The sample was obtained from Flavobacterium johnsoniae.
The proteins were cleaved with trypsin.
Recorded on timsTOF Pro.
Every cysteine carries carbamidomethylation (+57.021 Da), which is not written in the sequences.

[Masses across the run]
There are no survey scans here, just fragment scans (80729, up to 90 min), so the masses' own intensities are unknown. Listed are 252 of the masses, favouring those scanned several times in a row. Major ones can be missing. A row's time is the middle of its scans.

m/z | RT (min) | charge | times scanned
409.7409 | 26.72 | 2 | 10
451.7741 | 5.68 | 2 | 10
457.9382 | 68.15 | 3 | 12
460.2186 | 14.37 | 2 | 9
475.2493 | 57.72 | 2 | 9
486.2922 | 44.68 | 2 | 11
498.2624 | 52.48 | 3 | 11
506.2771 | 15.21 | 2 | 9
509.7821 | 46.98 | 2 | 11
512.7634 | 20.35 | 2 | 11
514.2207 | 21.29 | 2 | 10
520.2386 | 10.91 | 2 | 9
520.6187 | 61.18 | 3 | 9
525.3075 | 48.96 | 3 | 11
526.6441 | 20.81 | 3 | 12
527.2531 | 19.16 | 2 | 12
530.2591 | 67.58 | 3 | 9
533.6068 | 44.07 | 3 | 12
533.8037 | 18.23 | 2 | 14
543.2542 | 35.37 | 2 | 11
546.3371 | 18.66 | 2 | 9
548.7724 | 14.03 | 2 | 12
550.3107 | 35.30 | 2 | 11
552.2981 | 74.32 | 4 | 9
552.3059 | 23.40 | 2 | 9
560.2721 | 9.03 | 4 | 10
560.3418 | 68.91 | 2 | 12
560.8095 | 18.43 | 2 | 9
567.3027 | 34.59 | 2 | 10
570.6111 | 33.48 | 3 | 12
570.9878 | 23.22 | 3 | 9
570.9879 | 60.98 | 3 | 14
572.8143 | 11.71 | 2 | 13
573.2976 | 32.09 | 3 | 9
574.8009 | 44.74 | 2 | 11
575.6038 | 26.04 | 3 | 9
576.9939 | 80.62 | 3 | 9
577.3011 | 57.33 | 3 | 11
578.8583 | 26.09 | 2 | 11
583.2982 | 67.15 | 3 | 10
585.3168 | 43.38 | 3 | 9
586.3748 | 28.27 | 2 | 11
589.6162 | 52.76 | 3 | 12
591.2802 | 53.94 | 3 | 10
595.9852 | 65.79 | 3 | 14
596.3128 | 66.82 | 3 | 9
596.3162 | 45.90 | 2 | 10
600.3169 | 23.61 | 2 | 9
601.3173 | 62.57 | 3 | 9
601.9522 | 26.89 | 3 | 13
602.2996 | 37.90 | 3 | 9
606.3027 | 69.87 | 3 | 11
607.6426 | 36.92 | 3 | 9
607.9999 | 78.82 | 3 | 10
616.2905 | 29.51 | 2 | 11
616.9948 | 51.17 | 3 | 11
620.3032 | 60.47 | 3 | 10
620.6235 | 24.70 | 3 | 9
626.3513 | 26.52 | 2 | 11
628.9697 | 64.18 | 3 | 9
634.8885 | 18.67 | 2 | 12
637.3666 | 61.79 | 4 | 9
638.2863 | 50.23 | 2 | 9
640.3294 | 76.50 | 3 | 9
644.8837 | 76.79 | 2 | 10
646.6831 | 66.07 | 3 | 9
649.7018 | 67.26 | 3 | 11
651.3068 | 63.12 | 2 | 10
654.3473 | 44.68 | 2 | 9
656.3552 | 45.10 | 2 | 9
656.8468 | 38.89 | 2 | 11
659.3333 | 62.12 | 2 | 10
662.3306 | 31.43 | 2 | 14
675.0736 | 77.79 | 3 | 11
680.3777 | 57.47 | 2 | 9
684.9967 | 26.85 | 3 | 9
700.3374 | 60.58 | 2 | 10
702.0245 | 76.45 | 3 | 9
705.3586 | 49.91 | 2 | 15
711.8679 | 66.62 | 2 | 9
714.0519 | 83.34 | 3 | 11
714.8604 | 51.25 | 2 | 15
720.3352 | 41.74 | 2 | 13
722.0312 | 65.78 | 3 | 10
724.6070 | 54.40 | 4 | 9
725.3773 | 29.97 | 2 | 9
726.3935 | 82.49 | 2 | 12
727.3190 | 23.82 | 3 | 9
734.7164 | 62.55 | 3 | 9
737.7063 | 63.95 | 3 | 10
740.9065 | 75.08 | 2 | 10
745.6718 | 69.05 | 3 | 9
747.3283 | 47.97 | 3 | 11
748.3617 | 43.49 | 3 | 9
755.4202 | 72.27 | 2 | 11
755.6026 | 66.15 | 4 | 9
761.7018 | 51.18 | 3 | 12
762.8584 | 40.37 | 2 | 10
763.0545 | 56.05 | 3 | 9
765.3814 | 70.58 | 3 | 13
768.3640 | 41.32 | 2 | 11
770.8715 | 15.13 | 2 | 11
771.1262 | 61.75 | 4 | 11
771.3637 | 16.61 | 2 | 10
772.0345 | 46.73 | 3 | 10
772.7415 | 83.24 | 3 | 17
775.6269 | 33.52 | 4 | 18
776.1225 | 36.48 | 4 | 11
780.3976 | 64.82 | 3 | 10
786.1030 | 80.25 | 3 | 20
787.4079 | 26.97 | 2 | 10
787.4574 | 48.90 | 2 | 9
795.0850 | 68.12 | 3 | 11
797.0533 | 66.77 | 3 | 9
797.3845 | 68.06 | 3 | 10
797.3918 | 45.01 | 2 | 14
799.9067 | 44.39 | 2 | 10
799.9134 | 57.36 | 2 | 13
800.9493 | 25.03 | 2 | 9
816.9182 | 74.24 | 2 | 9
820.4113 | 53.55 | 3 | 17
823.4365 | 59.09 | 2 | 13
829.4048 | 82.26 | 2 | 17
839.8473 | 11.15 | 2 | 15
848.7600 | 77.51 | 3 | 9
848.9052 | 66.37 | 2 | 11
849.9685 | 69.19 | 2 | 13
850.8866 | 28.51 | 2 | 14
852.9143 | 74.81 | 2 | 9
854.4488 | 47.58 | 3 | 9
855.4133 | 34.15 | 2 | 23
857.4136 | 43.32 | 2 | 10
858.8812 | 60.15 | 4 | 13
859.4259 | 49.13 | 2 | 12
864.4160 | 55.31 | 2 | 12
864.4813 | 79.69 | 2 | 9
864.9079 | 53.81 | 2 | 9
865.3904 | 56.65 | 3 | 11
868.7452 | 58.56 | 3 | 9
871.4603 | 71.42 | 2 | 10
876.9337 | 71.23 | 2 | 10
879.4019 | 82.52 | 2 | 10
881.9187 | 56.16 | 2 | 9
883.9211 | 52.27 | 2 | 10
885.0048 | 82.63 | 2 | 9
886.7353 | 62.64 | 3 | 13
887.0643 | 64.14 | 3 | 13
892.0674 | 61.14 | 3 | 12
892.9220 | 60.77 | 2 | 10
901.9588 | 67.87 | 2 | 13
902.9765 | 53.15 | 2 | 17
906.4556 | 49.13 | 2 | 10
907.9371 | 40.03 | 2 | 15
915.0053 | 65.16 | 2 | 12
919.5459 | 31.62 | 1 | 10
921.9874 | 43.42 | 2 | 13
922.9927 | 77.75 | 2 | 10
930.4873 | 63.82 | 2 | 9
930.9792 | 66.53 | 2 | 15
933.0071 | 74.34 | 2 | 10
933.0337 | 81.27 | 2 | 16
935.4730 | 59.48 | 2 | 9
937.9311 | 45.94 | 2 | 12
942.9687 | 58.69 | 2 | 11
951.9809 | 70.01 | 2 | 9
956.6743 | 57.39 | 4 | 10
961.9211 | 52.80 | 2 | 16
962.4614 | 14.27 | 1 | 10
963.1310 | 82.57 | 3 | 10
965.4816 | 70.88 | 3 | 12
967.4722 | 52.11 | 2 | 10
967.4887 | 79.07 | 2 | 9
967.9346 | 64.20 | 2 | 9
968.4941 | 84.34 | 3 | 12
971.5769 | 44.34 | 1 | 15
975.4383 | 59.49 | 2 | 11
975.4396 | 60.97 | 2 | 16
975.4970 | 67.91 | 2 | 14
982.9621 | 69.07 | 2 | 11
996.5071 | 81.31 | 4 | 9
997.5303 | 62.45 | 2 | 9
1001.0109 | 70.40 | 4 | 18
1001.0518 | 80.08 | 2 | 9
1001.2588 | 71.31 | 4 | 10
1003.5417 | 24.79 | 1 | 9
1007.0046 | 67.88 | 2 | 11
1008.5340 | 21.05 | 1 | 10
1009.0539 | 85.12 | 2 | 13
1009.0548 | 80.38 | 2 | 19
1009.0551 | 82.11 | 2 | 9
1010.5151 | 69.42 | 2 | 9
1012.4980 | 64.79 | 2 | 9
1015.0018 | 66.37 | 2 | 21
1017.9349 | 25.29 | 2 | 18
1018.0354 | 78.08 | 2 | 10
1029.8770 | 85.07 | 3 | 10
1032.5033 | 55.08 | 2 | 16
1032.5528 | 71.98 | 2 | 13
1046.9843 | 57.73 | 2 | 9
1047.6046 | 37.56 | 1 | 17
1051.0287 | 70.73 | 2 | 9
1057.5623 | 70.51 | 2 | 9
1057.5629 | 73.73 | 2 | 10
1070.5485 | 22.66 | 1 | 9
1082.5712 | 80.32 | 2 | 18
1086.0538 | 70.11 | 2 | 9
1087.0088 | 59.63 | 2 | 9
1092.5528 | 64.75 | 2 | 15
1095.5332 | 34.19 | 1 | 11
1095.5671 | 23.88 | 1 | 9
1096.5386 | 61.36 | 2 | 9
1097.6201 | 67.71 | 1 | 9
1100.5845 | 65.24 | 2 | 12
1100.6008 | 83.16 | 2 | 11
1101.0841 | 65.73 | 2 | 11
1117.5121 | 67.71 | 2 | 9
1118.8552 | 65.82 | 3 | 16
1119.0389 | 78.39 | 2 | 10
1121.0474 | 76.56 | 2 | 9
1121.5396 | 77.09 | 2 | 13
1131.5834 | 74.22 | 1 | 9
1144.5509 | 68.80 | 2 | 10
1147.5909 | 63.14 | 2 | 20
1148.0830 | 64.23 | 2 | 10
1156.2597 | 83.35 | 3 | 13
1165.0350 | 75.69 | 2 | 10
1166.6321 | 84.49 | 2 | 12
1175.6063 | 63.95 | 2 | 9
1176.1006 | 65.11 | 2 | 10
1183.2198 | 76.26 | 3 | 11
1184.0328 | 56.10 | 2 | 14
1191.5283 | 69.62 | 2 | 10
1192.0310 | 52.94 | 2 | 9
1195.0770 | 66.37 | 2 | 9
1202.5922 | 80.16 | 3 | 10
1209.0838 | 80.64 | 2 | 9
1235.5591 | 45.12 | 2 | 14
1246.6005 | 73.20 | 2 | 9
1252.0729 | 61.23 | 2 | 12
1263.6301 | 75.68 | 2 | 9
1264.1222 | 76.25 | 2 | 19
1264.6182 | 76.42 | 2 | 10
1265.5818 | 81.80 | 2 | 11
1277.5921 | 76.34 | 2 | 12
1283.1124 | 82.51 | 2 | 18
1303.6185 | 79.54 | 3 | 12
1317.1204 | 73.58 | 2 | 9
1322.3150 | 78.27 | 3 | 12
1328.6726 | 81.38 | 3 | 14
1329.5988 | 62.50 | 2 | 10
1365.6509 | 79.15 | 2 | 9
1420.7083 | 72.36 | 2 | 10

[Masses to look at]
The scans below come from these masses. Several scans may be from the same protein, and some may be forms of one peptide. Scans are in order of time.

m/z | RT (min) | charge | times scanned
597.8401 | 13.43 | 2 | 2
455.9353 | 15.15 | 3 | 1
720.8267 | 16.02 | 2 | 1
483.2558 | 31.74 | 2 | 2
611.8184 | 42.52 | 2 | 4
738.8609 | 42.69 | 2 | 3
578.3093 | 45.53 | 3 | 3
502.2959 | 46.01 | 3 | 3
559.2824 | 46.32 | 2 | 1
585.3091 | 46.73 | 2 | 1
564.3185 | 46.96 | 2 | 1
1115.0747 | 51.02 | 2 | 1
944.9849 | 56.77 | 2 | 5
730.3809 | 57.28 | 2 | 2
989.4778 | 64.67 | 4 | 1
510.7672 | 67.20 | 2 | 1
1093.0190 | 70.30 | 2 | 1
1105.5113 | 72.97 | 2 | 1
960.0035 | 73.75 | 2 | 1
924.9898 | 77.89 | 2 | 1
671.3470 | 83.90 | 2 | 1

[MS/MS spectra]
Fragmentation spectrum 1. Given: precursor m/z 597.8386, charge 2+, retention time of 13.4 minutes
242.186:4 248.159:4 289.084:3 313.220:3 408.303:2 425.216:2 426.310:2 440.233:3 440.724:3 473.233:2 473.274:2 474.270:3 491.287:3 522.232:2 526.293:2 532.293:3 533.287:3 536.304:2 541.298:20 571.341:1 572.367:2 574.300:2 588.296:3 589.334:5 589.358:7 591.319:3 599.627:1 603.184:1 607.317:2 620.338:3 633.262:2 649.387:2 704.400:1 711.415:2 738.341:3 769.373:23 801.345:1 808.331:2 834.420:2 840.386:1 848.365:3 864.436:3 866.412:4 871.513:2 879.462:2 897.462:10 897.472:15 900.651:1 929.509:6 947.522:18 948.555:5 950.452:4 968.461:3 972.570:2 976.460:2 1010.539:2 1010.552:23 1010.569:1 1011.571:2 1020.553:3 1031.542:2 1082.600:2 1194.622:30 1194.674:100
Interpretation: IALKYDKDTK
Estimated confidence: 0.99
From: Small ribosomal subunit protein uS8 (rpsH, A5FN07)
What each peak is:
242.186 4 ?
248.159 4 y2
289.084 3 ?
313.220 3 ?
408.303 2 b4-H2O
425.216 2 ?
426.310 2 b4
440.233 3 y7-H2O 2+
440.724 3 y7-NH3 2+
473.233 2 ?
473.274 2 y4-H2O
474.270 3 b8 2+
491.287 3 y4
522.232 2 ?
526.293 2 ?
532.293 3 y9-H2O 2+
533.287 3 ?
536.304 2 ?
541.298 20 y9 2+
571.341 1 ?
572.367 2 ?
574.300 2 ?
588.296 3 y5-H2O
589.334 5 prec-NH3 2+
589.358 7 ?
591.319 3 ?
599.627 1 ?
603.184 1 ?
607.317 2 ?
620.338 3 ?
633.262 2 ?
649.387 2 ?
704.400 1 b6
711.415 2 ?
738.341 3 ?
769.373 23 y6
801.345 1 ?
808.331 2 ?
834.420 2 ?
840.386 1 ?
848.365 3 ?
864.436 3 ?
866.412 4 ?
871.513 2 ?
879.462 2 y7-H2O
897.462 10 ?
897.472 15 y7
900.651 1 ?
929.509 6 b8-H2O
947.522 18 b8
948.555 5 ?
950.452 4 ?
968.461 3 ?
972.570 2 ?
976.460 2 ?
1010.539 2 ?
1010.552 23 y8
1010.569 1 ?
1011.571 2 ?
1020.553 3 ?
1031.542 2 b9-NH3
1082.600 2 ?
1194.622 30 ?
1194.674 100 prec

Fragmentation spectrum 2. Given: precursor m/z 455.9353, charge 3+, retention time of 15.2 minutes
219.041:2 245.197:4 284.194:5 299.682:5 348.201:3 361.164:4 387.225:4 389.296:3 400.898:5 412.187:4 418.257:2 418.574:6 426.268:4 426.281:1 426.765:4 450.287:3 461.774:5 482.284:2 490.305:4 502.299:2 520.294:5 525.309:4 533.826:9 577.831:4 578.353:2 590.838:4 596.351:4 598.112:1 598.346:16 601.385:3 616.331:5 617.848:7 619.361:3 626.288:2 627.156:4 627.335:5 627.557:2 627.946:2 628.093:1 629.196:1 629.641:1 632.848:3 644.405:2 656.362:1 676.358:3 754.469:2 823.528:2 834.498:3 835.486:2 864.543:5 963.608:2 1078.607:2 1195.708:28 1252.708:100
Interpretation: LGESKPRPLNVR
Estimated confidence: 0.99
From: Two component, sigma54 specific, transcriptional regulator, Fis family (Fjoh_1332, A5FKA4)
What each peak is:
219.041 2 ?
245.197 4 ?
284.194 5 ?
299.682 5 y5 2+
348.201 3 ?
361.164 4 ?
387.225 4 ?
389.296 3 ?
400.898 5 ?
412.187 4 ?
418.257 2 ?
418.574 6 ?
426.268 4 y7 2+
426.281 1 ?
426.765 4 ?
450.287 3 ?
461.774 5 ?
482.284 2 ?
490.305 4 y8 2+
502.299 2 ?
520.294 5 ?
525.309 4 y9-NH3 2+
533.826 9 y9 2+
577.831 4 ?
578.353 2 ?
590.838 4 ?
596.351 4 b11 2+
598.112 1 ?
598.346 16 y10 2+
601.385 3 ?
616.331 5 ?
617.848 7 y11-H2O 2+
619.361 3 ?
626.288 2 ?
627.156 4 ?
627.335 5 ?
627.557 2 ?
627.946 2 ?
628.093 1 ?
629.196 1 ?
629.641 1 ?
632.848 3 ?
644.405 2 ?
656.362 1 ?
676.358 3 ?
754.469 2 y6
823.528 2 ?
834.498 3 y7-NH3
835.486 2 ?
864.543 5 ?
963.608 2 ?
1078.607 2 ?
1195.708 28 y10
1252.708 100 y11

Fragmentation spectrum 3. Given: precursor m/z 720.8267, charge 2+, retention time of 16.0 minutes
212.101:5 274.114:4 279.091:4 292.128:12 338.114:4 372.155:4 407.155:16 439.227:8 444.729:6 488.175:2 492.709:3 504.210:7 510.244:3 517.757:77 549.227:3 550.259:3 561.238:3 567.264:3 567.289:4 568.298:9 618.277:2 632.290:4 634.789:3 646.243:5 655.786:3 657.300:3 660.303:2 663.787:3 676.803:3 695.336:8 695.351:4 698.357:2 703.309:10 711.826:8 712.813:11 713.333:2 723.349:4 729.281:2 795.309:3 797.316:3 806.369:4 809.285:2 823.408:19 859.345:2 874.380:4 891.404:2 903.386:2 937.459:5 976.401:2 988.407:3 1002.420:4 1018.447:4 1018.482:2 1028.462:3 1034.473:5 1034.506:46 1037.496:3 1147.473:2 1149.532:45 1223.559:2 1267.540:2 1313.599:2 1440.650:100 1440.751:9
Interpretation: AGYDPNQQQYTR
Estimated confidence: 0.99
From: Chaperone DnaJ domain protein (Fjoh_2374, A5FHB1)
What each peak is:
212.101 5 internal PN
274.114 4 b3-H2O
279.091 4 ?
292.128 12 b3
338.114 4 ?
372.155 4 ?
407.155 16 b4
439.227 8 y3
444.729 6 ?
488.175 2 ?
492.709 3 ?
504.210 7 b5
510.244 3 ?
517.757 77 y8 2+
549.227 3 ?
550.259 3 y4-NH3
561.238 3 ?
567.264 3 ?
567.289 4 y4
568.298 9 ?
618.277 2 ?
632.290 4 ?
634.789 3 ?
646.243 5 ?
655.786 3 ?
657.300 3 ?
660.303 2 ?
663.787 3 ?
676.803 3 y11-NH3 2+
695.336 8 ?
695.351 4 y5
698.357 2 ?
703.309 10 ?
711.826 8 prec-H2O 2+
712.813 11 ?
713.333 2 ?
723.349 4 ?
729.281 2 b7-NH3
795.309 3 ?
797.316 3 ?
806.369 4 y6-NH3
809.285 2 ?
823.408 19 y6
859.345 2 ?
874.380 4 b8
891.404 2 ?
903.386 2 ?
937.459 5 y7
976.401 2 ?
988.407 3 ?
1002.420 4 b9
1018.447 4 ?
1018.482 2 ?
1028.462 3 ?
1034.473 5 ?
1034.506 46 y8
1037.496 3 ?
1147.473 2 b10-H2O
1149.532 45 y9
1223.559 2 ?
1267.540 2 ?
1313.599 2 ?
1440.650 100 prec
1440.751 9 ?

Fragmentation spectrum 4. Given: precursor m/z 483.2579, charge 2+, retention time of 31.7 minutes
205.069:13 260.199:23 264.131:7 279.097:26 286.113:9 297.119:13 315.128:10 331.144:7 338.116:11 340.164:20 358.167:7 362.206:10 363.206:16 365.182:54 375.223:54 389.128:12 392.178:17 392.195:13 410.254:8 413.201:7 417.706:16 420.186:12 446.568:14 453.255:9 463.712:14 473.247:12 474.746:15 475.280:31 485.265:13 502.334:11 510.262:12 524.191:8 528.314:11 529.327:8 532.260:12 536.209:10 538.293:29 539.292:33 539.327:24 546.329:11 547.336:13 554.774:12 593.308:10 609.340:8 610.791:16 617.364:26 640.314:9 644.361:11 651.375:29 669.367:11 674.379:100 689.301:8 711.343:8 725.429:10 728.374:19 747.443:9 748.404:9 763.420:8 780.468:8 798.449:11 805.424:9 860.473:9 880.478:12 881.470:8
Interpretation: SGFGAALGTGK
Estimated confidence: 0.99
From: TIGR01777 family protein (Fjoh_0064, A5FNW5)
What each peak is:
205.069 13 ?
260.199 23 ?
264.131 7 a3
279.097 26 ?
286.113 9 ?
297.119 13 ?
315.128 10 ?
331.144 7 b4-H2O
338.116 11 ?
340.164 20 ?
358.167 7 ?
362.206 10 y4
363.206 16 ?
365.182 54 ?
375.223 54 ?
389.128 12 ?
392.178 17 ?
392.195 13 a5
410.254 8 ?
413.201 7 ?
417.706 16 ?
420.186 12 b5
446.568 14 ?
453.255 9 ?
463.712 14 ?
473.247 12 ?
474.746 15 prec-NH3 2+
475.280 31 y5
485.265 13 ?
502.334 11 ?
510.262 12 ?
524.191 8 ?
528.314 11 y6-H2O
529.327 8 ?
532.260 12 ?
536.209 10 ?
538.293 29 ?
539.292 33 ?
539.327 24 ?
546.329 11 y6
547.336 13 ?
554.774 12 ?
593.308 10 ?
609.340 8 ?
610.791 16 ?
617.364 26 y7
640.314 9 ?
644.361 11 ?
651.375 29 ?
669.367 11 ?
674.379 100 y8
689.301 8 ?
711.343 8 ?
725.429 10 ?
728.374 19 ?
747.443 9 ?
748.404 9 ?
763.420 8 ?
780.468 8 ?
798.449 11 ?
805.424 9 ?
860.473 9 y10-H2O
880.478 12 ?
881.470 8 ?

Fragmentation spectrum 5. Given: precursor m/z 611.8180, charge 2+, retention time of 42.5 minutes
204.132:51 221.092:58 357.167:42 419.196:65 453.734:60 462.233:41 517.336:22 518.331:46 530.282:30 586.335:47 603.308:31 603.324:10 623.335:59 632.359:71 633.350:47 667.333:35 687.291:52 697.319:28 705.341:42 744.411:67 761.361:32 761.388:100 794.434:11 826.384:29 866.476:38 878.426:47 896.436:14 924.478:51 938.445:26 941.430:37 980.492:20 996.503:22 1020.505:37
Interpretation: unidentified

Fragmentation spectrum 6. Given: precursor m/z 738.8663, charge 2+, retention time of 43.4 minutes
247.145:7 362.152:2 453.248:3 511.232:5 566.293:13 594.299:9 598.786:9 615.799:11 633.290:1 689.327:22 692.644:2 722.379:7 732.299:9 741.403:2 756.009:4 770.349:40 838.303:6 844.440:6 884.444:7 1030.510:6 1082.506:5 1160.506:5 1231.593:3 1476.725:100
Interpretation: VFAEFIHQNSER
Estimated confidence: 0.99
From: Two component, sigma54 specific, transcriptional regulator, Fis family (Fjoh_1332, A5FKA4)
What each peak is:
247.145 7 b2
362.152 2 ?
453.248 3 ?
511.232 5 ?
566.293 13 ?
594.299 9 b5
598.786 9 ?
615.799 11 y10 2+
633.290 1 y5
689.327 22 y11 2+
692.644 2 ?
722.379 7 ?
732.299 9 ?
741.403 2 ?
756.009 4 ?
770.349 40 y6
838.303 6 ?
844.440 6 b7
884.444 7 ?
1030.510 6 y8
1082.506 5 ?
1160.506 5 ?
1231.593 3 ?
1476.725 100 prec

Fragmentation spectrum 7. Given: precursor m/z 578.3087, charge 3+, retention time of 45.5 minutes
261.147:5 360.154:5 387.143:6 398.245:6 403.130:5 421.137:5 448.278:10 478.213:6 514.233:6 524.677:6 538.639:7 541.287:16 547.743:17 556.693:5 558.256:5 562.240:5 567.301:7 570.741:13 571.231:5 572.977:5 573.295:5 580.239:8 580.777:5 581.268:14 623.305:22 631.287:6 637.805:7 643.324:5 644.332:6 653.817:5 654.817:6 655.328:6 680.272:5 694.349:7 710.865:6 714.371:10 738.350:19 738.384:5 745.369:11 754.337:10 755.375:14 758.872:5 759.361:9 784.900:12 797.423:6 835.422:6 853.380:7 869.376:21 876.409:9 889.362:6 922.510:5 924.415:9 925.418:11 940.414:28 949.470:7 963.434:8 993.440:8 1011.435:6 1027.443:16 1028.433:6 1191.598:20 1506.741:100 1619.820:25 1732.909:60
Interpretation: ILSIDKDYAEHTLSK
Estimated confidence: 0.90
From: ATP-dependent Clp protease ATP-binding subunit ClpX (clpX, A5FJ88)
What each peak is:
261.147 5 ?
360.154 5 ?
387.143 6 ?
398.245 6 ?
403.130 5 ?
421.137 5 ?
448.278 10 y4
478.213 6 ?
514.233 6 ?
524.677 6 ?
538.639 7 ?
541.287 16 ?
547.743 17 ?
556.693 5 ?
558.256 5 ?
562.240 5 ?
567.301 7 ?
570.741 13 ?
571.231 5 ?
572.977 5 ?
573.295 5 ?
580.239 8 ?
580.777 5 ?
581.268 14 ?
623.305 22 ?
631.287 6 ?
637.805 7 ?
643.324 5 b11 2+
644.332 6 ?
653.817 5 y11 2+
654.817 6 ?
655.328 6 ?
680.272 5 ?
694.349 7 ?
710.865 6 ?
714.371 10 y6
738.350 19 ?
738.384 5 ?
745.369 11 ?
754.337 10 ?
755.375 14 ?
758.872 5 ?
759.361 9 ?
784.900 12 b14-H2O 2+
797.423 6 ?
835.422 6 ?
853.380 7 ?
869.376 21 ?
876.409 9 ?
889.362 6 ?
922.510 5 ?
924.415 9 ?
925.418 11 ?
940.414 28 ?
949.470 7 ?
963.434 8 ?
993.440 8 ?
1011.435 6 ?
1027.443 16 ?
1028.433 6 ?
1191.598 20 y10
1506.741 100 y13
1619.820 25 y14
1732.909 60 prec

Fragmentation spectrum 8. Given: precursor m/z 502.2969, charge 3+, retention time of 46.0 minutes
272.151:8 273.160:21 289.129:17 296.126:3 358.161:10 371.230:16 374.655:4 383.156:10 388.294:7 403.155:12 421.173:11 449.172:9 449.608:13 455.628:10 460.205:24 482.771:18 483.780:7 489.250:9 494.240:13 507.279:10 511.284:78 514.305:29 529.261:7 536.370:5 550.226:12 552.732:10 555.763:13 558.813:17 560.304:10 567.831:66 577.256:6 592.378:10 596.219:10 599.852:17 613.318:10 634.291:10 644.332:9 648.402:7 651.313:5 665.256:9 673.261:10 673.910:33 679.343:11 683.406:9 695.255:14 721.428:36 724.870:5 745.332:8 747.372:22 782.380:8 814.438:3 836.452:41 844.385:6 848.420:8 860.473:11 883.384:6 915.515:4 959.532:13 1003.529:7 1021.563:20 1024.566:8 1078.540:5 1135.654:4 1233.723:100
Interpretation: TGIVLGKDEGFLKK
Estimated confidence: 0.99
From: TIGR01777 family protein (Fjoh_0064, A5FNW5)
What each peak is:
272.151 8 ?
273.160 21 ?
289.129 17 ?
296.126 3 ?
358.161 10 ?
371.230 16 b4
374.655 4 ?
383.156 10 ?
388.294 7 y3
403.155 12 ?
421.173 11 ?
449.172 9 ?
449.608 13 y12 3+
455.628 10 ?
460.205 24 ?
482.771 18 y8 2+
483.780 7 ?
489.250 9 ?
494.240 13 ?
507.279 10 ?
511.284 78 y9 2+
514.305 29 ?
529.261 7 ?
536.370 5 ?
550.226 12 ?
552.732 10 ?
555.763 13 ?
558.813 17 ?
560.304 10 ?
567.831 66 y10 2+
577.256 6 ?
592.378 10 y5
596.219 10 ?
599.852 17 ?
613.318 10 ?
634.291 10 ?
644.332 9 ?
648.402 7 ?
651.313 5 ?
665.256 9 ?
673.261 10 ?
673.910 33 y12 2+
679.343 11 ?
683.406 9 ?
695.255 14 ?
721.428 36 y6
724.870 5 ?
745.332 8 ?
747.372 22 ?
782.380 8 ?
814.438 3 ?
836.452 41 y7
844.385 6 ?
848.420 8 ?
860.473 11 ?
883.384 6 ?
915.515 4 ?
959.532 13 ?
1003.529 7 ?
1021.563 20 y9
1024.566 8 ?
1078.540 5 ?
1135.654 4 ?
1233.723 100 y11

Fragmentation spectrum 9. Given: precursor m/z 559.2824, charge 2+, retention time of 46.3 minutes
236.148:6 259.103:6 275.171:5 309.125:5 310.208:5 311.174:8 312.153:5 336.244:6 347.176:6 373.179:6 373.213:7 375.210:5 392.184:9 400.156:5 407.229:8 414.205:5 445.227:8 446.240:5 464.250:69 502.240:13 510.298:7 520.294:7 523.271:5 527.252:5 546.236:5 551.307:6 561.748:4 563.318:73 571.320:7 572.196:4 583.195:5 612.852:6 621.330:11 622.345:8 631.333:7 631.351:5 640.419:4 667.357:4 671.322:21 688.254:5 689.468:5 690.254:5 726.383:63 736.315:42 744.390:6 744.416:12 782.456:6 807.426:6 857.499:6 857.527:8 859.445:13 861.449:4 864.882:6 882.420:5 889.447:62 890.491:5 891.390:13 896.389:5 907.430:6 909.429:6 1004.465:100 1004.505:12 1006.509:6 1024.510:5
Interpretation: IDYYVGPYK
Estimated confidence: 0.99
From: Lipoprotein (SAMN05444388_103246, A0A1M5KWX8)
What each peak is:
236.148 6 ?
259.103 6 ?
275.171 5 ?
309.125 5 ?
310.208 5 ?
311.174 8 ?
312.153 5 ?
336.244 6 ?
347.176 6 ?
373.179 6 ?
373.213 7 ?
375.210 5 ?
392.184 9 b3
400.156 5 ?
407.229 8 y3
414.205 5 ?
445.227 8 y7 2+
446.240 5 y4-H2O
464.250 69 y4
502.240 13 ?
510.298 7 ?
520.294 7 ?
523.271 5 ?
527.252 5 ?
546.236 5 ?
551.307 6 ?
561.748 4 ?
563.318 73 y5
571.320 7 ?
572.196 4 ?
583.195 5 ?
612.852 6 ?
621.330 11 ?
622.345 8 ?
631.333 7 ?
631.351 5 ?
640.419 4 ?
667.357 4 ?
671.322 21 ?
688.254 5 ?
689.468 5 ?
690.254 5 ?
726.383 63 y6
736.315 42 ?
744.390 6 ?
744.416 12 ?
782.456 6 ?
807.426 6 ?
857.499 6 ?
857.527 8 ?
859.445 13 ?
861.449 4 ?
864.882 6 ?
882.420 5 ?
889.447 62 y7
890.491 5 ?
891.390 13 ?
896.389 5 ?
907.430 6 ?
909.429 6 ?
1004.465 100 y8
1004.505 12 ?
1006.509 6 ?
1024.510 5 ?

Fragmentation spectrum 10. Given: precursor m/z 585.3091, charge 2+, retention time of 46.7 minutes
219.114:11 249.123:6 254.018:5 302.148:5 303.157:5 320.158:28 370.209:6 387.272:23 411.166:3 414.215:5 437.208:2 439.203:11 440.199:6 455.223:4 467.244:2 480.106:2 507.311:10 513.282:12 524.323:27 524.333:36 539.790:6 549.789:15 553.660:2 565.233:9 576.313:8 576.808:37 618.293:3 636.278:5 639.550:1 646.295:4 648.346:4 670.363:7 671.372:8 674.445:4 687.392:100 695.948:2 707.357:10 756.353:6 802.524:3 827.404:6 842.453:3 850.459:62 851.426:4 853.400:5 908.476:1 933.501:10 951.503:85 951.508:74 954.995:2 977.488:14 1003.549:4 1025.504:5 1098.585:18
Interpretation: AFTYYHLVR
Estimated confidence: 0.99
From: RagB/SusD family nutrient uptake outer membrane protein (BKM63_20270, A0A1J7BNL1)
What each peak is:
219.114 11 b2
249.123 6 internal FT
254.018 5 ?
302.148 5 b3-H2O
303.157 5 ?
320.158 28 b3
370.209 6 ?
387.272 23 y3
411.166 3 ?
414.215 5 internal YHL
437.208 2 ?
439.203 11 ?
440.199 6 ?
455.223 4 ?
467.244 2 y7-H2O 2+
480.106 2 ?
507.311 10 y4-NH3
513.282 12 internal YHLV
524.323 27 ?
524.333 36 y4
539.790 6 ?
549.789 15 y8 2+
553.660 2 ?
565.233 9 ?
576.313 8 prec-H2O 2+
576.808 37 ?
618.293 3 a5
636.278 5 ?
639.550 1 ?
646.295 4 b5
648.346 4 ?
670.363 7 y5-NH3
671.372 8 ?
674.445 4 ?
687.392 100 y5
695.948 2 ?
707.357 10 ?
756.353 6 ?
802.524 3 ?
827.404 6 ?
842.453 3 ?
850.459 62 y6
851.426 4 ?
853.400 5 ?
908.476 1 ?
933.501 10 y7-H2O
951.503 85 y7
951.508 74 ?
954.995 2 ?
977.488 14 b8-H2O
1003.549 4 ?
1025.504 5 ?
1098.585 18 y8

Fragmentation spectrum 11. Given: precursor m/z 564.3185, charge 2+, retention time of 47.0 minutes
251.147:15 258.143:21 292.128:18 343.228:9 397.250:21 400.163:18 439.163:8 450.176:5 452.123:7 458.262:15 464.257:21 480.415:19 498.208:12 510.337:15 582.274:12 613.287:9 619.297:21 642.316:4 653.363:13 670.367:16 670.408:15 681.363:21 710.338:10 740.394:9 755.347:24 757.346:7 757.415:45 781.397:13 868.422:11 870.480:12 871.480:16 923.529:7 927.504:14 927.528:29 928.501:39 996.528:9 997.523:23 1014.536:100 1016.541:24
Interpretation: LSGLSCIHLK
Estimated confidence: 0.99
From: Transcriptional regulator, AraC family (Fjoh_2992, A5FFK1)
What each peak is:
251.147 15 internal IH
258.143 21 b3
292.128 18 ?
343.228 9 ?
397.250 21 y3
400.163 18 ?
439.163 8 ?
450.176 5 ?
452.123 7 ?
458.262 15 b5
464.257 21 y8 2+
480.415 19 ?
498.208 12 internal SCIH
510.337 15 y4
582.274 12 ?
613.287 9 ?
619.297 21 ?
642.316 4 ?
653.363 13 ?
670.367 16 y5
670.408 15 ?
681.363 21 ?
710.338 10 ?
740.394 9 ?
755.347 24 ?
757.346 7 ?
757.415 45 ?
781.397 13 ?
868.422 11 b8
870.480 12 y7
871.480 16 ?
923.529 7 ?
927.504 14 y8
927.528 29 ?
928.501 39 ?
996.528 9 y9-H2O
997.523 23 y9-NH3
1014.536 100 y9
1016.541 24 ?

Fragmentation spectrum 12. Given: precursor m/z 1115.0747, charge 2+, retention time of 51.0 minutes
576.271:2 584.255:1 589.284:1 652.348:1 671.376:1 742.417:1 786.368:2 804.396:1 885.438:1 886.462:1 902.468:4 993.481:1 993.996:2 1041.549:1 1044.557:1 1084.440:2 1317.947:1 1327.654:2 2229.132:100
Interpretation: VANYQQVVPSTWNASPKDPK
Estimated confidence: 0.90
From: Nickel-dependent hydrogenase, large subunit (Fjoh_3907, A5FD05)
What each peak is:
576.271 2 b5
584.255 1 ?
589.284 1 ?
652.348 1 ?
671.376 1 y6
742.417 1 y7
786.368 2 b7-NH3
804.396 1 ?
885.438 1 b8-NH3
886.462 1 ?
902.468 4 b8
993.481 1 b18 2+
993.996 2 ?
1041.549 1 ?
1044.557 1 ?
1084.440 2 ?
1317.947 1 ?
1327.654 2 y12
2229.132 100 ?

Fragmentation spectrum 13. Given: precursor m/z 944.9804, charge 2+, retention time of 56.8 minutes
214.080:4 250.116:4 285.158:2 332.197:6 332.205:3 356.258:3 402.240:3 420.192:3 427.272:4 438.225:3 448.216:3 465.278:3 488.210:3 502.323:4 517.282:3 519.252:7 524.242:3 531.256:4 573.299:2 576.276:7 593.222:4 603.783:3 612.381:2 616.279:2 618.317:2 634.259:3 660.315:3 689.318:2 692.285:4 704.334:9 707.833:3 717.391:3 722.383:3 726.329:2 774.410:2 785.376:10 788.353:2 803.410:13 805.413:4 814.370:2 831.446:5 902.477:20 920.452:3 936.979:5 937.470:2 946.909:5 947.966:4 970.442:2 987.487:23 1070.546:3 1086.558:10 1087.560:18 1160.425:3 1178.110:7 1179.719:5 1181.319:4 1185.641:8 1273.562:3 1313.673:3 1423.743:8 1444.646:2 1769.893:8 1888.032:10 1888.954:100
Against scan 12, this peptide measures about 340.19 Da lighter. Shared peaks include that scan's b5 and b8. Shifted by that mass: scan 12's y12 to 987.487 (y9 here).
Interpretation: VANYQQVVPSTWNASPK
Estimated confidence: 0.99
From: Nickel-dependent hydrogenase, large subunit (Fjoh_3907, A5FD05)
What each peak is:
214.080 4 ?
250.116 4 ?
285.158 2 b3
332.197 6 ?
332.205 3 ?
356.258 3 ?
402.240 3 y4
420.192 3 ?
427.272 4 ?
438.225 3 ?
448.216 3 b4
465.278 3 ?
488.210 3 ?
502.323 4 ?
517.282 3 ?
519.252 7 internal YQQV
524.242 3 ?
531.256 4 ?
573.299 2 ?
576.276 7 b5
593.222 4 ?
603.783 3 ?
612.381 2 ?
616.279 2 ?
618.317 2 ?
634.259 3 ?
660.315 3 ?
689.318 2 ?
692.285 4 ?
704.334 9 b6
707.833 3 ?
717.391 3 ?
722.383 3 ?
726.329 2 ?
774.410 2 ?
785.376 10 ?
788.353 2 ?
803.410 13 b7
805.413 4 ?
814.370 2 ?
831.446 5 ?
902.477 20 b8
920.452 3 ?
936.979 5 ?
937.470 2 ?
946.909 5 ?
947.966 4 ?
970.442 2 ?
987.487 23 y9
1070.546 3 ?
1086.558 10 b10
1087.560 18 ?
1160.425 3 ?
1178.110 7 ?
1179.719 5 ?
1181.319 4 ?
1185.641 8 y11
1273.562 3 ?
1313.673 3 y12
1423.743 8 y13-H2O
1444.646 2 ?
1769.893 8 ?
1888.032 10 ?
1888.954 100 prec

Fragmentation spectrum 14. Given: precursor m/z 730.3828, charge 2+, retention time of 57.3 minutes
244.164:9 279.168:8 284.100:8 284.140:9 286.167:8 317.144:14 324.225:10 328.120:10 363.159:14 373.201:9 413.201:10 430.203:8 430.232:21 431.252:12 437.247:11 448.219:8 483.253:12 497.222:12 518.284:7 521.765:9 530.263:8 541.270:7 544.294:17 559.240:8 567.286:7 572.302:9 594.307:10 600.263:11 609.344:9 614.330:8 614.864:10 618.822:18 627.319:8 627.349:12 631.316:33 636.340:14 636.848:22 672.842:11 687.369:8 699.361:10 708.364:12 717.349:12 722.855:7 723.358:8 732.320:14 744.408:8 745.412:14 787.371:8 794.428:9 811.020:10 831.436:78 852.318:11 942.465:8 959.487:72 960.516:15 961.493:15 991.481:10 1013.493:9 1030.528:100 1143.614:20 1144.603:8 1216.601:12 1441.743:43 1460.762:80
Interpretation: TSQLAQSISNWPK
Estimated confidence: 0.99
From: Nickel-dependent hydrogenase, large subunit (Fjoh_3907, A5FD05)
What each peak is:
244.164 9 y2
279.168 8 ?
284.100 8 ?
284.140 9 internal WP
286.167 8 ?
317.144 14 b3
324.225 10 ?
328.120 10 ?
363.159 14 ?
373.201 9 ?
413.201 10 b4-NH3
430.203 8 ?
430.232 21 b4
431.252 12 ?
437.247 11 ?
448.219 8 ?
483.253 12 b5-H2O
497.222 12 ?
518.284 7 ?
521.765 9 ?
530.263 8 ?
541.270 7 ?
544.294 17 y4
559.240 8 ?
567.286 7 ?
572.302 9 y10 2+
594.307 10 ?
600.263 11 ?
609.344 9 ?
614.330 8 ?
614.864 10 ?
618.822 18 ?
627.319 8 ?
627.349 12 ?
631.316 33 y5
636.340 14 y11 2+
636.848 22 ?
672.842 11 ?
687.369 8 ?
699.361 10 ?
708.364 12 ?
717.349 12 ?
722.855 7 ?
723.358 8 ?
732.320 14 ?
744.408 8 y6
745.412 14 ?
787.371 8 ?
794.428 9 ?
811.020 10 ?
831.436 78 y7
852.318 11 ?
942.465 8 y8-NH3
959.487 72 y8
960.516 15 ?
961.493 15 ?
991.481 10 ?
1013.493 9 b10-NH3
1030.528 100 b10
1143.614 20 y10
1144.603 8 ?
1216.601 12 b11
1441.743 43 ?
1460.762 80 ?

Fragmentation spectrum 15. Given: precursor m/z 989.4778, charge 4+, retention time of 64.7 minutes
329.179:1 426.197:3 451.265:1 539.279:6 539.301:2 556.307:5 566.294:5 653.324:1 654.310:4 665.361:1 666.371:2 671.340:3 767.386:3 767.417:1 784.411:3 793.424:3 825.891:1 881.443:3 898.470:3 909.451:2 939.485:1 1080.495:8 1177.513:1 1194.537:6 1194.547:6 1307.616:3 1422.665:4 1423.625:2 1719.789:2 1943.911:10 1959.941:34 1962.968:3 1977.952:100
Interpretation: no peptide assigned

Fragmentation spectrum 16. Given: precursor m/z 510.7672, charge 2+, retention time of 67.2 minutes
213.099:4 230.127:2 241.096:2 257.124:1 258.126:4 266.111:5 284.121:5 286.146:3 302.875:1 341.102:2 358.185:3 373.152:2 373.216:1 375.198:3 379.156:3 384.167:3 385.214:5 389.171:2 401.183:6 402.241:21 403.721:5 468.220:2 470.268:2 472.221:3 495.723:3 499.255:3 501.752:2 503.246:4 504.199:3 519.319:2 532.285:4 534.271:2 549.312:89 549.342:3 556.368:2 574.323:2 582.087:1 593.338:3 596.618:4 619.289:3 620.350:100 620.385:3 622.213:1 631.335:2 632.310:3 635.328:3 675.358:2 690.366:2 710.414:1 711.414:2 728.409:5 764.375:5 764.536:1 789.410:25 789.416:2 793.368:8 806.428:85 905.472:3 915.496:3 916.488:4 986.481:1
Interpretation: DVWAFVQR
Estimated confidence: 0.99
From: Nickel-dependent hydrogenase, large subunit (Fjoh_3907, A5FD05)
What each peak is:
213.099 4 ?
230.127 2 internal WA-CO
241.096 2 ?
257.124 1 ?
258.126 4 internal WA
266.111 5 ?
284.121 5 ?
286.146 3 y2-NH3
302.875 1 ?
341.102 2 ?
358.185 3 ?
373.152 2 ?
373.216 1 ?
375.198 3 ?
379.156 3 ?
384.167 3 ?
385.214 5 y3-NH3
389.171 2 ?
401.183 6 b3
402.241 21 y3
403.721 5 y6 2+
468.220 2 ?
470.268 2 ?
472.221 3 b4
495.723 3 ?
499.255 3 ?
501.752 2 prec-H2O 2+
503.246 4 ?
504.199 3 ?
519.319 2 ?
532.285 4 y4-NH3
534.271 2 ?
549.312 89 y4
549.342 3 ?
556.368 2 ?
574.323 2 ?
582.087 1 ?
593.338 3 ?
596.618 4 ?
619.289 3 b5
620.350 100 y5
620.385 3 ?
622.213 1 ?
631.335 2 ?
632.310 3 ?
635.328 3 ?
675.358 2 ?
690.366 2 ?
710.414 1 ?
711.414 2 ?
728.409 5 ?
764.375 5 ?
764.536 1 ?
789.410 25 y6-NH3
789.416 2 ?
793.368 8 ?
806.428 85 y6
905.472 3 ?
915.496 3 ?
916.488 4 ?
986.481 1 ?

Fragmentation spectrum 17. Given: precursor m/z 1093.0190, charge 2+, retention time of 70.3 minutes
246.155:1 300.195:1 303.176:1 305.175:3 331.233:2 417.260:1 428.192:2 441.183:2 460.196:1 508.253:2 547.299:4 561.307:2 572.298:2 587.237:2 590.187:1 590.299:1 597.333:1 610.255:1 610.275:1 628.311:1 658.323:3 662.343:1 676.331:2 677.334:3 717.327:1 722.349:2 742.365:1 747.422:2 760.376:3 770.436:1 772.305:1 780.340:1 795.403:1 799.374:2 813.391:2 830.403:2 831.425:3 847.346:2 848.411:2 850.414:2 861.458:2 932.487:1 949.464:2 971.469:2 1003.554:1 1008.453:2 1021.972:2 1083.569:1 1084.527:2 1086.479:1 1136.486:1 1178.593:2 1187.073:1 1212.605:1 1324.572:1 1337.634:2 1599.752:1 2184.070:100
Interpretation: GMVSTISTACSSAANSIMLGAR
Estimated confidence: 0.99
From: 3-oxoacyl-[acyl-carrier-protein] synthase-1 (SAMN05444388_101859, A0A1M5HH28)
What each peak is:
246.155 1 y2
300.195 1 ?
303.176 1 y3
305.175 3 ?
331.233 2 ?
417.260 1 ?
428.192 2 ?
441.183 2 ?
460.196 1 ?
508.253 2 ?
547.299 4 y5
561.307 2 ?
572.298 2 ?
587.237 2 ?
590.187 1 ?
590.299 1 ?
597.333 1 ?
610.255 1 ?
610.275 1 ?
628.311 1 ?
658.323 3 b7-H2O
662.343 1 ?
676.331 2 b7
677.334 3 ?
717.327 1 ?
722.349 2 ?
742.365 1 ?
747.422 2 y7
760.376 3 ?
770.436 1 ?
772.305 1 ?
780.340 1 ?
795.403 1 ?
799.374 2 ?
813.391 2 ?
830.403 2 b9-H2O
831.425 3 ?
847.346 2 ?
848.411 2 b9
850.414 2 ?
861.458 2 y8
932.487 1 y9
949.464 2 y19 2+
971.469 2 ?
1003.554 1 y10
1008.453 2 b10
1021.972 2 ?
1083.569 1 ?
1084.527 2 prec-NH3 2+
1086.479 1 ?
1136.486 1 ?
1178.593 2 ?
1187.073 1 ?
1212.605 1 ?
1324.572 1 b14
1337.634 2 y13
1599.752 1 ?
2184.070 100 ?

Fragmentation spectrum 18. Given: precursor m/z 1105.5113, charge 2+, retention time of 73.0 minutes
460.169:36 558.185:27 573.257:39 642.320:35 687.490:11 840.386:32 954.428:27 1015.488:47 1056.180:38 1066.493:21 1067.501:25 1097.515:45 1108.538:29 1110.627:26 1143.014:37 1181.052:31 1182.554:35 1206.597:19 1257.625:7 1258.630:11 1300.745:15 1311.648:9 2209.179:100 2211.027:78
Interpretation: TNDELISELELNSDNNFSR
Estimated confidence: 0.90
From: 3-oxoacyl-[acyl-carrier-protein] synthase-1 (SAMN05444388_101859, A0A1M5HH28)
What each peak is:
460.169 36 b4
558.185 27 ?
573.257 39 b5
642.320 35 ?
687.490 11 ?
840.386 32 ?
954.428 27 ?
1015.488 47 b9
1056.180 38 ?
1066.493 21 y9
1067.501 25 y9 isotope
1097.515 45 ?
1108.538 29 ?
1110.627 26 ?
1143.014 37 ?
1181.052 31 ?
1182.554 35 ?
1206.597 19 ?
1257.625 7 b11
1258.630 11 b11 isotope
1300.745 15 ?
1311.648 9 ?
2209.179 100 ?
2211.027 78 ?

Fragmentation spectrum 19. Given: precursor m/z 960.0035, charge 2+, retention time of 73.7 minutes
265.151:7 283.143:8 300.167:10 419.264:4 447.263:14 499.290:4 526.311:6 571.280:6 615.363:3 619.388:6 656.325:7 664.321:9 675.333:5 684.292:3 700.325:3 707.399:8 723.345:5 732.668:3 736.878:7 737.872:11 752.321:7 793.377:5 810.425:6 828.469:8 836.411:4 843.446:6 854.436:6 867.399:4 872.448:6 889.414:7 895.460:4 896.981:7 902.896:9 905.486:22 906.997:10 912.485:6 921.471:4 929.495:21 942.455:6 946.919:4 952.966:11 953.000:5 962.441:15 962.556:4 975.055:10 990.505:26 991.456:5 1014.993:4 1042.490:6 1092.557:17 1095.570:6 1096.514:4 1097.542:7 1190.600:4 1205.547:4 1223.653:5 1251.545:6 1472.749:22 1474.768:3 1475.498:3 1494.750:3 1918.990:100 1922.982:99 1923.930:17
Interpretation: LVSFPANVTPGLSQADFR
Estimated confidence: 0.90
From: RagB/SusD family nutrient uptake outer membrane protein (BKM63_20270, A0A1J7BNL1)
What each peak is:
265.151 7 ?
283.143 8 ?
300.167 10 ?
419.264 4 a4
447.263 14 b4
499.290 4 ?
526.311 6 b5-H2O
571.280 6 ?
615.363 3 ?
619.388 6 ?
656.325 7 ?
664.321 9 ?
675.333 5 ?
684.292 3 ?
700.325 3 ?
707.399 8 ?
723.345 5 y6
732.668 3 ?
736.878 7 y14 2+
737.872 11 ?
752.321 7 ?
793.377 5 ?
810.425 6 y15 2+
828.469 8 b8
836.411 4 y7
843.446 6 ?
854.436 6 ?
867.399 4 ?
872.448 6 ?
889.414 7 ?
895.460 4 ?
896.981 7 ?
902.896 9 ?
905.486 22 ?
906.997 10 ?
912.485 6 b9-NH3
921.471 4 ?
929.495 21 b9
942.455 6 ?
946.919 4 ?
952.966 11 ?
953.000 5 ?
962.441 15 ?
962.556 4 ?
975.055 10 ?
990.505 26 y9
991.456 5 ?
1014.993 4 ?
1042.490 6 ?
1092.557 17 ?
1095.570 6 ?
1096.514 4 ?
1097.542 7 ?
1190.600 4 y11
1205.547 4 ?
1223.653 5 ?
1251.545 6 ?
1472.749 22 y14
1474.768 3 ?
1475.498 3 ?
1494.750 3 ?
1918.990 100 ?
1922.982 99 ?
1923.930 17 ?

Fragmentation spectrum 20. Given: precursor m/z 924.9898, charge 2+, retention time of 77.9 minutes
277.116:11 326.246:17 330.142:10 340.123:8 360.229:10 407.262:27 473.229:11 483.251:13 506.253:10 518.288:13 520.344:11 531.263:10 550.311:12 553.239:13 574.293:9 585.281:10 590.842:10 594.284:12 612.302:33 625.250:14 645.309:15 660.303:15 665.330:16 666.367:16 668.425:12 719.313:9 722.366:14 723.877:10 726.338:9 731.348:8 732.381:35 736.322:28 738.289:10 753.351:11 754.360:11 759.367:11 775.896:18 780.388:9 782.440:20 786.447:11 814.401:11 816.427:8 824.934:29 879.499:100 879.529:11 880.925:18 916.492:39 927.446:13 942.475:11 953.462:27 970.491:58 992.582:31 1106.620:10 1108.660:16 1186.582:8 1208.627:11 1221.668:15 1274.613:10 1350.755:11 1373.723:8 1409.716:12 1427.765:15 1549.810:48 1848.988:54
Interpretation: TVVSNQNNLPDFLFIK
Estimated confidence: 0.90
From: Two component transcriptional regulator, LytTR family (SAMN05444388_10696, A0A1M7CAH9)
What each peak is:
277.116 11 ?
326.246 17 ?
330.142 10 internal SNQ
340.123 8 ?
360.229 10 ?
407.262 27 y3
473.229 11 ?
483.251 13 b5-H2O
506.253 10 ?
518.288 13 ?
520.344 11 y4
531.263 10 ?
550.311 12 ?
553.239 13 ?
574.293 9 ?
585.281 10 ?
590.842 10 ?
594.284 12 ?
612.302 33 b6-NH3
625.250 14 ?
645.309 15 ?
660.303 15 ?
665.330 16 ?
666.367 16 ?
668.425 12 ?
719.313 9 ?
722.366 14 ?
723.877 10 ?
726.338 9 b7-NH3
731.348 8 ?
732.381 35 ?
736.322 28 ?
738.289 10 ?
753.351 11 ?
754.360 11 ?
759.367 11 ?
775.896 18 ?
780.388 9 ?
782.440 20 y6
786.447 11 ?
814.401 11 ?
816.427 8 y14-NH3 2+
824.934 29 y14 2+
879.499 100 y7
879.529 11 ?
880.925 18 ?
916.492 39 prec-NH3 2+
927.446 13 ?
942.475 11 ?
953.462 27 b9-NH3
970.491 58 b9
992.582 31 y8
1106.620 10 y9
1108.660 16 ?
1186.582 8 ?
1208.627 11 ?
1221.668 15 ?
1274.613 10 ?
1350.755 11 ?
1373.723 8 ?
1409.716 12 ?
1427.765 15 ?
1549.810 48 y13
1848.988 54 prec

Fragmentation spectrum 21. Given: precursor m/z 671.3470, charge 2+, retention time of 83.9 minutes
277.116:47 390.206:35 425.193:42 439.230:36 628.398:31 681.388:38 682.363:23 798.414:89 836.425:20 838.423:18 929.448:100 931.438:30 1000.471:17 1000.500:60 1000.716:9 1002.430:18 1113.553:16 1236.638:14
Interpretation: DILAMFFEVEK
Estimated confidence: 0.90
From: Restriction endonuclease type IV Mrr domain-containing protein (Fjoh_3574, A5FDZ1)
What each peak is:
277.116 47 ?
390.206 35 ?
425.193 42 ?
439.230 36 ?
628.398 31 ?
681.388 38 ?
682.363 23 ?
798.414 89 y6
836.425 20 ?
838.423 18 b7
929.448 100 y7
931.438 30 ?
1000.471 17 y8
1000.500 60 ?
1000.716 9 ?
1002.430 18 ?
1113.553 16 y9
1236.638 14 ?

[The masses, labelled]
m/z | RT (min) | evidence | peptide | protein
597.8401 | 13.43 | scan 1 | IALKYDKDTK | rpsH
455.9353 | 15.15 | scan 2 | LGESKPRPLNVR | Two component, sigma54 specific, transcriptional regulator, Fis family (A5FKA4)
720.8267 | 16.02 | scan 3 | AGYDPNQQQYTR | Chaperone DnaJ domain protein (A5FHB1)
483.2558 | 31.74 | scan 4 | SGFGAALGTGK | TIGR01777 family protein (A5FNW5)
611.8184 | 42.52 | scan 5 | unknown | -
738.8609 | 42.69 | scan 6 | VFAEFIHQNSER | Two component, sigma54 specific, transcriptional regulator, Fis family (A5FKA4)
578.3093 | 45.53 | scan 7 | ILSIDKDYAEHTLSK | clpX
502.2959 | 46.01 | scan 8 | TGIVLGKDEGFLKK | TIGR01777 family protein (A5FNW5)
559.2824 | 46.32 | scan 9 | IDYYVGPYK | Lipoprotein (A0A1M5KWX8)
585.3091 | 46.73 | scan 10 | AFTYYHLVR | RagB/SusD family nutrient uptake outer membrane protein (A0A1J7BNL1)
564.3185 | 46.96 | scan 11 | LSGLSCIHLK | Transcriptional regulator, AraC family (A5FFK1)
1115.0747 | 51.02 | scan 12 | VANYQQVVPSTWNASPKDPK | Nickel-dependent hydrogenase, large subunit (A5FD05)
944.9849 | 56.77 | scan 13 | VANYQQVVPSTWNASPK | Nickel-dependent hydrogenase, large subunit (A5FD05)
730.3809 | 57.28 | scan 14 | TSQLAQSISNWPK | Nickel-dependent hydrogenase, large subunit (A5FD05)
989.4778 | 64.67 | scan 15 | unknown | -
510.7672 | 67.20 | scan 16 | DVWAFVQR | Nickel-dependent hydrogenase, large subunit (A5FD05)
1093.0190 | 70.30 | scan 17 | GMVSTISTACSSAANSIMLGAR | 3-oxoacyl-[acyl-carrier-protein] synthase-1 (A0A1M5HH28)
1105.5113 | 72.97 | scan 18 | TNDELISELELNSDNNFSR | 3-oxoacyl-[acyl-carrier-protein] synthase-1 (A0A1M5HH28)
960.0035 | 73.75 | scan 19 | LVSFPANVTPGLSQADFR | RagB/SusD family nutrient uptake outer membrane protein (A0A1J7BNL1)
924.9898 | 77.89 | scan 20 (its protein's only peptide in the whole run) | TVVSNQNNLPDFLFIK | Two component transcriptional regulator, LytTR family (A0A1M7CAH9) (rests on one peptide)
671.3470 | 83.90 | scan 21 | DILAMFFEVEK | Restriction endonuclease type IV Mrr domain-containing protein (A5FDZ1)

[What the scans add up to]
- Scans 2 and 6: 2 peptides of Two component, sigma54 specific, transcriptional regulator, Fis family (Fjoh_1332, A5FKA4). These scans cover residues 182-193 and 270-281 of its 447 residues.
- Scans 4 and 8: 2 peptides of TIGR01777 family protein (Fjoh_0064, A5FNW5). These scans cover residues 167-180 and 187-197 of its 303 residues.
- Scans 10 and 19: 2 peptides of RagB/SusD family nutrient uptake outer membrane protein (BKM63_20270, A0A1J7BNL1). These scans cover residues 142-150 and 419-436 of its 506 residues.
- Scans 12, 13, 14 and 16: 4 peptides of Nickel-dependent hydrogenase, large subunit (Fjoh_3907, A5FD05). These scans cover residues 52-59, 130-142 and 499-518 of its 578 residues.
- Scans 17 and 18: 2 peptides of 3-oxoacyl-[acyl-carrier-protein] synthase-1 (SAMN05444388_101859, A0A1M5HH28). These scans cover residues 55-73 and 150-171 of its 398 residues.